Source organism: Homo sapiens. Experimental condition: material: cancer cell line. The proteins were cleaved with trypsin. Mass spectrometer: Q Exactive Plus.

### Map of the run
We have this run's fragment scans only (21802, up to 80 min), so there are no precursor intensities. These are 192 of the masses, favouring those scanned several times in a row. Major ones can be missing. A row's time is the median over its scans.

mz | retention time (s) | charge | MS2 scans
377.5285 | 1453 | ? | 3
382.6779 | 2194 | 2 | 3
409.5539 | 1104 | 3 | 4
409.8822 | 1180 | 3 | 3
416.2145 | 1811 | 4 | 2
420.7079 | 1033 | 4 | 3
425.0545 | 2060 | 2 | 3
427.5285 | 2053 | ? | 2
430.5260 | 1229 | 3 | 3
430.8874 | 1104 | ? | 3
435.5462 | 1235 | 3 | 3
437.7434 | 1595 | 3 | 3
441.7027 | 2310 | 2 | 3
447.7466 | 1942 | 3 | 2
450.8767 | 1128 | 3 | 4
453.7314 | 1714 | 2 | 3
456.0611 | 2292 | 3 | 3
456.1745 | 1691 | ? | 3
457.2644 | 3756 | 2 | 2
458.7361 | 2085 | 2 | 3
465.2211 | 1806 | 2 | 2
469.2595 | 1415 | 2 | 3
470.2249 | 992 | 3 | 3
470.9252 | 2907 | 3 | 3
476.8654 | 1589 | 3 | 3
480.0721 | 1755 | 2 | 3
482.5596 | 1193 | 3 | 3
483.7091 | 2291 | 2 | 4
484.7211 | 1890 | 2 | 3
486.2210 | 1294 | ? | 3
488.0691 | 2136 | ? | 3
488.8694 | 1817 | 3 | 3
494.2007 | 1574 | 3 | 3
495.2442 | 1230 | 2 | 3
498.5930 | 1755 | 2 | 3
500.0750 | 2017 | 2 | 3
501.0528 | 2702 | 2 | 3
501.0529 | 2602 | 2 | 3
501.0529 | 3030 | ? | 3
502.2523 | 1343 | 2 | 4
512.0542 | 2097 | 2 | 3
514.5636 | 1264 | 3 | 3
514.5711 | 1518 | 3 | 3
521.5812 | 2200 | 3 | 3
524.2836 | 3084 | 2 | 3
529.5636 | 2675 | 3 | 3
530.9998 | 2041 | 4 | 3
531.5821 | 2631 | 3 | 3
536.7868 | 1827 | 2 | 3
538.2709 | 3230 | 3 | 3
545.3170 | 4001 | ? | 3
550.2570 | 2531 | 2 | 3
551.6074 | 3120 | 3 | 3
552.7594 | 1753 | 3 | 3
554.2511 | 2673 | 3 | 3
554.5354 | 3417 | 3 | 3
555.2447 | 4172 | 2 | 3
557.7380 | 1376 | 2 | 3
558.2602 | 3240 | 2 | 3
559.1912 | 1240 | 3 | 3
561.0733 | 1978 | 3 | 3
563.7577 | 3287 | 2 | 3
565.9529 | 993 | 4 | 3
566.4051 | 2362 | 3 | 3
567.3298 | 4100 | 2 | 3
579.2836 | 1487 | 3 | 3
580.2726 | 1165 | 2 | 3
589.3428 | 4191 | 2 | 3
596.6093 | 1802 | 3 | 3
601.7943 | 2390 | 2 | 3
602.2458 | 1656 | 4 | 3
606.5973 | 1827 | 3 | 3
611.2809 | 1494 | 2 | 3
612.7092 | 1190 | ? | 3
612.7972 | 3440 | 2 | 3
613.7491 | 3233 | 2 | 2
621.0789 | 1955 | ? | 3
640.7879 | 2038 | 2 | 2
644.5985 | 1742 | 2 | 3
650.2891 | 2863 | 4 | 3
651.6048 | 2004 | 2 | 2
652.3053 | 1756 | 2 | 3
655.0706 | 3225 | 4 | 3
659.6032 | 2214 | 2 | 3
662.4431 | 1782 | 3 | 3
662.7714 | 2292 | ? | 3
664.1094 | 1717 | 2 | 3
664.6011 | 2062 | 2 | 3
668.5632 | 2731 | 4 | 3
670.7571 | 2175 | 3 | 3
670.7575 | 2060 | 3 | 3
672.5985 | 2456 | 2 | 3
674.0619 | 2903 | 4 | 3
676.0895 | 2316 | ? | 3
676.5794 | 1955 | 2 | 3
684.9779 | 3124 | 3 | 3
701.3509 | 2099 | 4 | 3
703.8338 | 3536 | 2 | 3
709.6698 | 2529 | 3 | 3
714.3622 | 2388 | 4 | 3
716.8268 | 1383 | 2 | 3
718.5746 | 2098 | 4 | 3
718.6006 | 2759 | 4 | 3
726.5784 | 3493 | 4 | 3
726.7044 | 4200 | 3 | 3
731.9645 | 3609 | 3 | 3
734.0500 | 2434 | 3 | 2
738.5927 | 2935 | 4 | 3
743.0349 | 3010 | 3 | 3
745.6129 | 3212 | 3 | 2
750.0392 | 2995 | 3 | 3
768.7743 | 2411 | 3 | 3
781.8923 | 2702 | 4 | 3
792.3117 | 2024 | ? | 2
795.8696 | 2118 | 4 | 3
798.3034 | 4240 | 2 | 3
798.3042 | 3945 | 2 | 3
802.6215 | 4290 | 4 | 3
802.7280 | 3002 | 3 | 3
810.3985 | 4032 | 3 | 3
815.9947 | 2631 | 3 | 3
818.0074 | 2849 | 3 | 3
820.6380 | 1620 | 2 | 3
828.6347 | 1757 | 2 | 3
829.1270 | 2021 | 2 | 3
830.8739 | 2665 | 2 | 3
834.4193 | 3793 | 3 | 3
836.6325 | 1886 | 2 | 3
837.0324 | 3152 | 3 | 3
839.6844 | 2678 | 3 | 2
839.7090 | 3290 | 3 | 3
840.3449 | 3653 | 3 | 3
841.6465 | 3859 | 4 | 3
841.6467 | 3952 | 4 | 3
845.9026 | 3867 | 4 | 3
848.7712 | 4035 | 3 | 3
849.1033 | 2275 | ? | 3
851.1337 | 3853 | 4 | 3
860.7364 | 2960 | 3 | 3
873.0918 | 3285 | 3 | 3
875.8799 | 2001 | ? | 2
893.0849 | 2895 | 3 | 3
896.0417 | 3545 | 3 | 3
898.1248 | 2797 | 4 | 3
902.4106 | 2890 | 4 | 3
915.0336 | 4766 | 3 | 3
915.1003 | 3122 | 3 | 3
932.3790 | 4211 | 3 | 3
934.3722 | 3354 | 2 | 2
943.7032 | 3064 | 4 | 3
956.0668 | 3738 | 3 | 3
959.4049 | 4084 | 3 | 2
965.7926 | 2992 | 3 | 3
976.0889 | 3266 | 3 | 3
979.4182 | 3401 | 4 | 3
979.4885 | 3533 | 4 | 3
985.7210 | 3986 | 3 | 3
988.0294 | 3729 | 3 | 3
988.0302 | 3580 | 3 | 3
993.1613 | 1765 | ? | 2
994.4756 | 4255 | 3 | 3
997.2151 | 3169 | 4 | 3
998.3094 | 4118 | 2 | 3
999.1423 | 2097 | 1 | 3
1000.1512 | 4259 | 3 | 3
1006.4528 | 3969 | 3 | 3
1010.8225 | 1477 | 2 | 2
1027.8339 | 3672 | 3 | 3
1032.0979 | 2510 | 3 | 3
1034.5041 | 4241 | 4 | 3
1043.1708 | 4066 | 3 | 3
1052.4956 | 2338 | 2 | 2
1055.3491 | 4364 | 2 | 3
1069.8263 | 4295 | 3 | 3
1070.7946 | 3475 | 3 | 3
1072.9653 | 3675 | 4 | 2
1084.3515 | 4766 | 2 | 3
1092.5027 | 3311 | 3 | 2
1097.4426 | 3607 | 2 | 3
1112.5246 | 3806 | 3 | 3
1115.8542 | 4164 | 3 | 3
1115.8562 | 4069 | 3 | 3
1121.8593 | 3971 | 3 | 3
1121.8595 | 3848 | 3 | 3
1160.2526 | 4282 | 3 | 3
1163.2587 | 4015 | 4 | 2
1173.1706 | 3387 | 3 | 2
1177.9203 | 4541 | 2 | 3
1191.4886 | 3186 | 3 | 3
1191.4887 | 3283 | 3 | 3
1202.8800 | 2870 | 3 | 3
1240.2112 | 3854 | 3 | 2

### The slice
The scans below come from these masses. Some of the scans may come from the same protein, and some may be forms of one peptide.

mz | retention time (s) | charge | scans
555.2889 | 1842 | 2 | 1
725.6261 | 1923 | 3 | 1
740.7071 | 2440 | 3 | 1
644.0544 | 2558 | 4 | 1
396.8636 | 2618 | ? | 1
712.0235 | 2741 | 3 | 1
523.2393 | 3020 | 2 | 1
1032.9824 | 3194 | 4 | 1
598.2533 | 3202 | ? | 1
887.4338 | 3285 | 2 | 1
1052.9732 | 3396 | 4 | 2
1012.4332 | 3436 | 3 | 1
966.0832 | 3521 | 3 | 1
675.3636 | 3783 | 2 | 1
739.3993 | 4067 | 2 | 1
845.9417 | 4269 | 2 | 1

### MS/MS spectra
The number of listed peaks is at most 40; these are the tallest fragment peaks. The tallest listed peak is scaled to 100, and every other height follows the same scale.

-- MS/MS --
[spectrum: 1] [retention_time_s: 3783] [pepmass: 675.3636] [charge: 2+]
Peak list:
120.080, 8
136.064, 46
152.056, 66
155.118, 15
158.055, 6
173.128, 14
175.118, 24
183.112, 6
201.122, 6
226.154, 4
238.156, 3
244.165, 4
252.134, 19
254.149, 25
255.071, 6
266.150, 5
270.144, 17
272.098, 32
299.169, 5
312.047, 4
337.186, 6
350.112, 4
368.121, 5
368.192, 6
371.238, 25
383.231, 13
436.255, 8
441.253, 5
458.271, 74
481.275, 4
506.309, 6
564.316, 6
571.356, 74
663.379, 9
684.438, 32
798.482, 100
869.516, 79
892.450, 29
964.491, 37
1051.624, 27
Fragment annotation:
- 798.48: y7
- 869.52: y8
- 458.27: y4
- 571.36: y5
- 684.44: y6
- 892.45: b8
- 1051.62: y10-H3PO4
- 371.24: y3
- 175.12: y1
- 270.14: b3-H3PO4
- 173.13: a2
- 383.23: b4-H3PO4
- 201.12: b2
- 183.11: b2-H2O
- 368.12: b3
- 299.17: internal LAN
- 350.11: b3-H2O
Hits: {"VTS[Phospho]LANLISPVR": "98%"}

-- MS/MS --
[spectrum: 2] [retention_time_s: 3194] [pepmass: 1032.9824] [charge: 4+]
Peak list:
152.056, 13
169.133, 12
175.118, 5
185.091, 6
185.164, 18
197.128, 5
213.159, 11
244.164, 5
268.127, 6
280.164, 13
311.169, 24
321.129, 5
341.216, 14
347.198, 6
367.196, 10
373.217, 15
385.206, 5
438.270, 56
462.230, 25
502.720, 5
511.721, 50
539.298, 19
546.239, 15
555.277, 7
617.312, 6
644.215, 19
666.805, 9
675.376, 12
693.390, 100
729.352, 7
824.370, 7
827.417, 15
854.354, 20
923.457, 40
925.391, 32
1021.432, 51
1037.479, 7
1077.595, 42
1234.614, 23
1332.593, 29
Fragment annotation:
- 693.39: y7
- 438.27: y4
- 1077.60: y11
- 539.30: y11^2
- 185.16: a2
- 341.22: y3
- 675.38: y7-H2O
- 213.16: b2
- 347.20: y7^2
- 385.21: internal PSIS
- 244.16: y2
Hits: {"VLPSISLS[Phospho]PGPQPPKS[Phospho]PGPHSEEEDEAEPSTVPGTPPPK": "20%", "VLPS[Phospho]ISLS[Phospho]PGPQPPKSPGPHSEEEDEAEPSTVPGTPPPK": "5%", "VLPSIS[Phospho]LSPGPQPPKS[Phospho]PGPHSEEEDEAEPSTVPGTPPPK": "5%", "VLPSIS[Phospho]LS[Phospho]PGPQPPKSPGPHSEEEDEAEPSTVPGTPPPK": "5%", "something unlisted": "65%"}

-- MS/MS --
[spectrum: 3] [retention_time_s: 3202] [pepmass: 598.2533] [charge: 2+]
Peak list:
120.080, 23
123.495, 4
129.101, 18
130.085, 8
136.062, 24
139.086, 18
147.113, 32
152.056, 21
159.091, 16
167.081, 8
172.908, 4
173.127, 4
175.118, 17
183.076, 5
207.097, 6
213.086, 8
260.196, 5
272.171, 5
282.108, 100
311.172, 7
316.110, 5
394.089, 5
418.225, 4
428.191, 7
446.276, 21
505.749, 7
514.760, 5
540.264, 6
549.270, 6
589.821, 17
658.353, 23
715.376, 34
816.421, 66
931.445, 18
Fragment annotation:
- 282.11: b3-H3PO4
- 816.42: y7
- 715.38: y6
- 147.11: y1
- 658.35: y5
- 446.28: y3
- 931.45: y8
- 129.10: y1-H2O
- 159.09: immonium W
- 213.09: internal PD
- 167.08: b2-H3PO4
- 130.09: y1-NH3
- 505.75: y9-H2O^2
- 549.27: precursor-H3PO4^2
- 514.76: y9^2
- 260.20: y2
Hits: {"S[Phospho]PDTGPDWLK": "99%"}

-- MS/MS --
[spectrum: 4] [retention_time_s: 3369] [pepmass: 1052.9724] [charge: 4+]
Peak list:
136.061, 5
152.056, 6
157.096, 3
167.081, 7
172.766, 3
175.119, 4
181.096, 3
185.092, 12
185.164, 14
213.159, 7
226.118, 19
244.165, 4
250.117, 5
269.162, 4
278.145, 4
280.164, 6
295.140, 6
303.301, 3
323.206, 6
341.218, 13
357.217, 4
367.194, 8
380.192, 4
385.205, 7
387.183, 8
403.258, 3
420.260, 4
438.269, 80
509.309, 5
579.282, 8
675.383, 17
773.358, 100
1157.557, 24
Fragment annotation:
- 773.36: y7
- 438.27: y4
- 1157.56: y11
- 226.12: internal PQ
- 675.38: y7-H3PO4
- 185.16: a2
- 341.22: y3
- 185.09: internal PS
- 387.18: y7^2
- 579.28: y11^2
- 167.08: internal PS-H2O
- 213.16: b2
- 385.21: internal PSIS
- 323.21: y3-H2O
- 244.17: y2
- 380.19: internal PGPQ
- 420.26: y4-H2O
- 157.10: internal PS-CO
Hits: {"VLPSISLS[Phospho]PGPQPPKS[Phospho]PGPHSEEEDEAEPSTVPGT[Phospho]PPPK": "20%", "VLPS[Phospho]ISLS[Phospho]PGPQPPKSPGPHSEEEDEAEPSTVPGT[Phospho]PPPK": "5%", "VLPS[Phospho]ISLSPGPQPPKS[Phospho]PGPHSEEEDEAEPSTVPGT[Phospho]PPPK": "5%", "VLPSIS[Phospho]LS[Phospho]PGPQPPKSPGPHSEEEDEAEPSTVPGT[Phospho]PPPK": "5%", "something unlisted": "65%"}

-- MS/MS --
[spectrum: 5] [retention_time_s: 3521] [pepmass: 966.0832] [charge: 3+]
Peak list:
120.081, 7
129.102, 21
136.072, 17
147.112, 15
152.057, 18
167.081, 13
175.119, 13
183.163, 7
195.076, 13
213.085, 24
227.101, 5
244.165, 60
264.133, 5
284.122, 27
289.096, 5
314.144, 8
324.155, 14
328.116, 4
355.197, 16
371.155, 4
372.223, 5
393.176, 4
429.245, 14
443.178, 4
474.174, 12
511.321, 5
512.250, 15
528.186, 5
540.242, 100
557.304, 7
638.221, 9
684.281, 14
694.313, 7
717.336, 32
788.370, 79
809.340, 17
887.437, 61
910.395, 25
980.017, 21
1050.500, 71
Fragment annotation:
- 540.24: b5-H3PO4
- 788.37: y7
- 1050.50: y9
- 887.44: y8
- 244.17: y2
- 717.34: y6
- 284.12: internal EPG
- 910.40: b9-H3PO4
- 213.09: internal PD
- 129.10: y1-H2O
- 809.34: b8-H3PO4
- 355.20: y3-NH3
- 147.11: y1
- 429.25: y4
- 324.16: internal PPE
- 474.17: internal C[Carbamidomethyl]QGQ
- 638.22: b5
- 314.14: internal QGQ
- 694.31: b7-H3PO4
- 120.08: immonium F
- 557.30: y5
- 227.10: internal PE
- 372.22: y3
- 289.10: internal C[Carbamidomethyl]Q
- 443.18: internal PTDE
- 371.16: internal PGDT
Hits: {"FS[Phospho]PPEPGDTPTDEPDALYVAC[Carbamidomethyl]QGQPK": "98%"}

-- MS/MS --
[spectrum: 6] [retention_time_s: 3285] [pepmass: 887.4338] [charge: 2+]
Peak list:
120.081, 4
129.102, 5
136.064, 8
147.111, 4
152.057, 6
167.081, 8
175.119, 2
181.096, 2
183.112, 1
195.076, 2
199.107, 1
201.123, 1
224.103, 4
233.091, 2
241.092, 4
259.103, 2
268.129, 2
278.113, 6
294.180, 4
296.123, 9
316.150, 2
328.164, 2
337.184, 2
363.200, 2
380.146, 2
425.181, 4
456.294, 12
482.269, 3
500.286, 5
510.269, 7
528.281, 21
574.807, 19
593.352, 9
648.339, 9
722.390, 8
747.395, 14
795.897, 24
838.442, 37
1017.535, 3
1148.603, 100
Fragment annotation:
- 1148.60: y10
- 838.44: precursor-H3PO4^2
- 528.28: b5-H3PO4
- 574.81: y10^2
- 747.40: y13^2
- 456.29: y4
- 648.34: y11^2
- 593.35: y5
- 722.39: y6
- 120.08: immonium F
- 181.10: internal PT-H2O
- 175.12: y1
- 199.11: internal PT
- 201.12: internal SI
- 183.11: b2-H3PO4
Hits: {"LS[Phospho]PTFPESIEHPLAR": "95%"}

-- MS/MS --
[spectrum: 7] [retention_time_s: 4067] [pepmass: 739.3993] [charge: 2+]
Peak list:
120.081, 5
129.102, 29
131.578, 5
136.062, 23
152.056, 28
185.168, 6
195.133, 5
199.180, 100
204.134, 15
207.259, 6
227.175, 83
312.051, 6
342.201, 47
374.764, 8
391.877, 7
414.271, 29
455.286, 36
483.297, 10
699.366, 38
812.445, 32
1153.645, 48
Fragment annotation: none made
Hits: none found

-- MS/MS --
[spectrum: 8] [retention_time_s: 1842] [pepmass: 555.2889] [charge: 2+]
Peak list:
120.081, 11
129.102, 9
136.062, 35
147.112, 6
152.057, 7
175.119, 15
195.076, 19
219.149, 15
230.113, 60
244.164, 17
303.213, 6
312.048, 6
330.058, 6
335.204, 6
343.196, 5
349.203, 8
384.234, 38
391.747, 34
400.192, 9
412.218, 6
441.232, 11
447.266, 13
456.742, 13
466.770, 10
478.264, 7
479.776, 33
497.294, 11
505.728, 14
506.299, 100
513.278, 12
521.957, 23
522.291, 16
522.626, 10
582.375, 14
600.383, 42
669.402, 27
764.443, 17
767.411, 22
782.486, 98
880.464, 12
Fragment annotation:
- 506.30: precursor-H3PO4^2
- 782.49: y7-H3PO4
- 230.11: b2
- 600.38: y5
- 391.75: y7-H3PO4^2
- 669.40: y6-H3PO4
- 175.12: y1
- 582.38: y5-H2O
- 880.46: y7
- 412.22: b4-H3PO4
- 303.21: y2
- 335.20: y6-H3PO4^2
- 343.20: b3
Hits: {"TQLS[Phospho]PSIKR": "99%"}

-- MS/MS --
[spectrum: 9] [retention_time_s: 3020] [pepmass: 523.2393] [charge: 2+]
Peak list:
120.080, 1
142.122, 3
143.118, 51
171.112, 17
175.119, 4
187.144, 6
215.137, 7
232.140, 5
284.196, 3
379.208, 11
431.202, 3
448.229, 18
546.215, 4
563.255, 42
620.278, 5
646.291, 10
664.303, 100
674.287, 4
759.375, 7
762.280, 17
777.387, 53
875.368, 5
Fragment annotation:
- 664.30: y6-H3PO4
- 777.39: y7-H3PO4
- 143.12: a2
- 563.26: y5-H3PO4
- 448.23: y4-H3PO4
- 762.28: y6
- 171.11: b2
- 379.21: y3
- 215.14: internal IT
- 187.14: internal IT-CO
- 232.14: y2
- 875.37: y7
- 175.12: y1
- 284.20: b3
- 120.08: immonium F
Hits: {"GIITDS[Phospho]FGR": "90%", "GILTDS[Phospho]FGR": "5%"}

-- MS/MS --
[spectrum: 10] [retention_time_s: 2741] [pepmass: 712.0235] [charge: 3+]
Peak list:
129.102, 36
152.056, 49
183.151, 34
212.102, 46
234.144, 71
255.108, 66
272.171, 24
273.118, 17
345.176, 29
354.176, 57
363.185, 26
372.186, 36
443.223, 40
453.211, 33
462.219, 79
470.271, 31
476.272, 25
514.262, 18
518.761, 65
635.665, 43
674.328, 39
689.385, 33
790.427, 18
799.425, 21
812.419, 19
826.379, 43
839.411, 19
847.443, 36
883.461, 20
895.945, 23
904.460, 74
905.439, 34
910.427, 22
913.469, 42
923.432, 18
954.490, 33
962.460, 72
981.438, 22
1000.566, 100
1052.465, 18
Fragment annotation:
- 1000.57: y9
- 962.46: y17^2
- 234.14: y2
- 518.76: b10-H3PO4^2
- 913.47: y17-H3PO4^2
- 674.33: y12-H2O^2
- 129.10: y1-H2O
- 183.15: a2
- 905.44: y16^2
- 689.39: y6
- 345.18: y3-H2O
- 363.19: y3
- 476.27: y4
- 799.43: y15-H3PO4^2
- 839.41: y15-H2O^2
Hits: {"LPNNSSRPST[Phospho]PTINVLESK": "45%", "LPNNSSRPS[Phospho]TPTINVLESK": "20%", "LPNNSS[Phospho]RPSTPTINVLESK": "10%", "LPNNS[Phospho]SRPSTPTINVLESK": "10%"}

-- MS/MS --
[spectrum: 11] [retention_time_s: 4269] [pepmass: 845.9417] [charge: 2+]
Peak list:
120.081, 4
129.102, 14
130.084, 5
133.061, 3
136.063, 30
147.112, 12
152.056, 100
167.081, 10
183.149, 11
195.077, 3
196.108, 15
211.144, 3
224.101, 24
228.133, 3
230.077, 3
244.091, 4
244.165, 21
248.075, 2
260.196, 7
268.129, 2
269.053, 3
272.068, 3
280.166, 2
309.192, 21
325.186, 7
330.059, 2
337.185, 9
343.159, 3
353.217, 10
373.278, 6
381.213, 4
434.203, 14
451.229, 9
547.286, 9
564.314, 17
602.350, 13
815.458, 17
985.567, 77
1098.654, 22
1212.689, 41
Fragment annotation:
- 985.57: y9
- 1212.69: y11
- 1098.65: y10
- 815.46: y7
- 129.10: y1-H2O
- 602.35: y5
- 147.11: y1
- 325.19: internal PIN
- 260.20: y2
- 373.28: y3
- 130.08: y1-NH3
- 381.21: b4-H3PO4
- 343.16: internal NDL
- 269.05: b2
- 268.13: b3-H3PO4
Hits: {"TS[Phospho]PINLGLNVNDLLK": "95%", "T[Phospho]SPINLGLNVNDLLK": "5%"}

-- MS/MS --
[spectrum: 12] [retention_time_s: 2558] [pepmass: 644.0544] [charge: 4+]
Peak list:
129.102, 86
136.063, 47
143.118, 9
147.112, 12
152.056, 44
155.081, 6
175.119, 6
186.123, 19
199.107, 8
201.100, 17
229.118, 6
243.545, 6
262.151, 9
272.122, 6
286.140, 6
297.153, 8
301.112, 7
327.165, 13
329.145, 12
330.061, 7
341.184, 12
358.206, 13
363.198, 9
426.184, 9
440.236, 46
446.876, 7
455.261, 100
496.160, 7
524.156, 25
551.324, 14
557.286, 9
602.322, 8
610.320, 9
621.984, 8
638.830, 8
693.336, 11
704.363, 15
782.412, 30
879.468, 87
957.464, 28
Fragment annotation:
- 455.26: y4
- 129.10: y1-H2O
- 957.46: b9
- 186.12: b2
- 358.21: y3
- 341.18: y6^2
- 147.11: y1
- 557.29: b5
- 610.32: b6-H2O
- 297.15: b3-H2O
- 272.12: internal AEA
Hits: {"GKEELAEAEIIKDS[Phospho]PDSPEPPNK": "50%", "GKEELAEAEIIKDSPDS[Phospho]PEPPNK": "40%"}

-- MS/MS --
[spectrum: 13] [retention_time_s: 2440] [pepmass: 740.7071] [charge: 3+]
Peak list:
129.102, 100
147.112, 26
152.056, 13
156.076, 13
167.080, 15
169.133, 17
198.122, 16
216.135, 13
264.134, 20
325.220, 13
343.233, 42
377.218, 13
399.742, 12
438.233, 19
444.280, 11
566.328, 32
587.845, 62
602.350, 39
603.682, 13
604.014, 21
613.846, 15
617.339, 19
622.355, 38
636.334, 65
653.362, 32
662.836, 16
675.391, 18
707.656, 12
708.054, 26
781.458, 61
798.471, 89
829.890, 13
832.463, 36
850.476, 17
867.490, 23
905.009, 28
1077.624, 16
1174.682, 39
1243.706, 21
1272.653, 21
Fragment annotation:
- 129.10: y1-H2O
- 798.47: y8
- 636.33: b7-NH3
- 587.85: y12-H3PO4^2
- 781.46: b8
- 343.23: y3
- 602.35: y6
- 1174.68: y12-H3PO4
- 566.33: internal PSGPVK
- 653.36: b7
- 708.05: precursor-H3PO4^3
- 147.11: y1
- 867.49: y9-H3PO4
- 1272.65: y12
- 438.23: internal PSGPV
- 850.48: b9-H3PO4
- 1077.62: y11-H3PO4
- 662.84: b13-H3PO4^2
- 198.12: b2-H2O
- 829.89: b16-NH3^2
- 216.14: b2
- 325.22: y3-H2O
- 399.74: y8^2
- 444.28: y4
Hits: {"KSPSGPVKS[Phospho]PPLS[Phospho]PVGTTPVK": "99%"}

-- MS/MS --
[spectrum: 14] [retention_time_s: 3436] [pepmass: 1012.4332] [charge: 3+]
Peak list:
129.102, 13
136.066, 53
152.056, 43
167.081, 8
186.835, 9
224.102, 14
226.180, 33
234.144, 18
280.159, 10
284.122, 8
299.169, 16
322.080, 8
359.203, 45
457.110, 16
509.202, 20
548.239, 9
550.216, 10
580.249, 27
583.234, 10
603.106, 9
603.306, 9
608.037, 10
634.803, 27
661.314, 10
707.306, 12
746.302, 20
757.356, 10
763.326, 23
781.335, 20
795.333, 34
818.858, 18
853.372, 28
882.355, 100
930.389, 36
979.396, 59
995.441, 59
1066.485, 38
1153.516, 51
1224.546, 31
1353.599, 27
Fragment annotation:
- 882.36: y8
- 995.44: y9
- 979.40: y19^2
- 1153.52: y11
- 1066.49: y10
- 795.33: y7
- 1224.55: y12
- 853.37: y17-H3PO4^2
- 580.25: y5
- 1353.60: y13
- 763.33: b7-H2O
- 509.20: y4
- 781.34: b7
- 234.14: y2
- 818.86: y16^2
- 129.10: y1-H2O
- 550.22: b5-H2O
- 322.08: internal PGS[Phospho]
- 284.12: internal PGE
Hits: {"TSTYDNVPSLPGS[Phospho]PGEEASALSSQAC[Carbamidomethyl]DSK": "98%"}

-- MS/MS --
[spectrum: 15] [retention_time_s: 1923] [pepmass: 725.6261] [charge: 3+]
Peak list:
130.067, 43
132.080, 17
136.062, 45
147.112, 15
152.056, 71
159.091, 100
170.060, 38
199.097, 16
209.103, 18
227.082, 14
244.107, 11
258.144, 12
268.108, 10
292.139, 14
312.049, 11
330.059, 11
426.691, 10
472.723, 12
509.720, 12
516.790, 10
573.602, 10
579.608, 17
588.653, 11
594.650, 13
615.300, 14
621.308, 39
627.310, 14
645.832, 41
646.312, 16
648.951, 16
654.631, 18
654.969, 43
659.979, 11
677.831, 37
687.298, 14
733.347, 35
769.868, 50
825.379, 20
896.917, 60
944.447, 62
Fragment annotation:
- 159.09: immonium W
- 944.45: y8
- 769.87: y14-H3PO4^2
- 733.35: y6
- 646.31: y5
- 147.11: y1
- 472.72: y8^2
- 258.14: y2-NH3
- 244.11: b2
Hits: {"WGS[Phospho]QGNRTPS[Phospho]PNSNEQQK": "45%", "WGS[Phospho]QGNRT[Phospho]PSPNSNEQQK": "40%", "something unlisted": "15%"}

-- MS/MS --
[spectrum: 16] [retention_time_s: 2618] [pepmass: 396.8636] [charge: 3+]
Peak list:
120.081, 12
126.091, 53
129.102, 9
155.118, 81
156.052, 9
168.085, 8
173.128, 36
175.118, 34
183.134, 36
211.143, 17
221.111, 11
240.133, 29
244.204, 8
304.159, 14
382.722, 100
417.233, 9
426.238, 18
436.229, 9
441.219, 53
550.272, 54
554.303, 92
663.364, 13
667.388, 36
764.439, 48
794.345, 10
Fragment annotation:
- 382.72: y6^2
- 554.30: y4
- 441.22: y3
- 764.44: y6
- 667.39: y5
- 175.12: y1
- 240.13: b3-H3PO4
- 426.24: y7^2
- 211.14: internal PL
- 304.16: y2
- 221.11: y3^2
- 417.23: y7-H2O^2
Hits: {"S[Phospho]LGSPLLHER": "95%", "SLGS[Phospho]PLLHER": "5%"}

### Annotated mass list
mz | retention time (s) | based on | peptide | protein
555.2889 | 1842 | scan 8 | TQLS[Phospho]PSIKR | BOD1L1
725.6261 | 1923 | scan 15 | WGS[Phospho]QGNRTPS[Phospho]PNSNEQQK (site uncertain) | DEF6
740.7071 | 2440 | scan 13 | KSPSGPVKS[Phospho]PPLS[Phospho]PVGTTPVK | C2orf49
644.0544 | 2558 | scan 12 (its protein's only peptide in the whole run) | GKEELAEAEIIKDS[Phospho]PDSPEPPNK (site uncertain) | INTS13 (rests on one peptide)
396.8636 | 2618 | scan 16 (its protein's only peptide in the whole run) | S[Phospho]LGSPLLHER (site uncertain) | TANK (rests on one peptide)
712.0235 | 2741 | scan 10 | LPNNSSRPST[Phospho]PTINVLESK (site uncertain) | EZH2
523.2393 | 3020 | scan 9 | GIITDS[Phospho]FGR | CCM2 (or a close relative)
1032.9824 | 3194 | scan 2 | VLPSISLS[Phospho]PGPQPPKS[Phospho]PGPHSEEEDEAEPSTVPGTPPPK (only a guess) | RAD9A, if the peptide is right
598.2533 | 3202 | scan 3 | S[Phospho]PDTGPDWLK | KMT2D
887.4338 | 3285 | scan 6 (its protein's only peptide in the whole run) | LS[Phospho]PTFPESIEHPLAR | MEX3C (rests on one peptide)
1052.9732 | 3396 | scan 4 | VLPSISLS[Phospho]PGPQPPKS[Phospho]PGPHSEEEDEAEPSTVPGT[Phospho]PPPK (only a guess) | RAD9A, if the peptide is right
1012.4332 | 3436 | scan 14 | TSTYDNVPSLPGS[Phospho]PGEEASALSSQAC[Carbamidomethyl]DSK | ARHGAP25
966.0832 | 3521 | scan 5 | FS[Phospho]PPEPGDTPTDEPDALYVAC[Carbamidomethyl]QGQPK | KMT2D
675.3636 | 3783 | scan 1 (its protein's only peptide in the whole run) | VTS[Phospho]LANLISPVR | NET1 (rests on one peptide)
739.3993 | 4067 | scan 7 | unassigned | -
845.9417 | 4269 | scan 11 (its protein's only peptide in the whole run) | TS[Phospho]PINLGLNVNDLLK (site uncertain) | TOB1 (rests on one peptide)

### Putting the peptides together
- Scans 3 and 5: 2 peptides of Histone-lysine N-methyltransferase 2D (KMT2D, O14686). These scans cover residues 372-397 and 4849-4858 of its 5537 residues.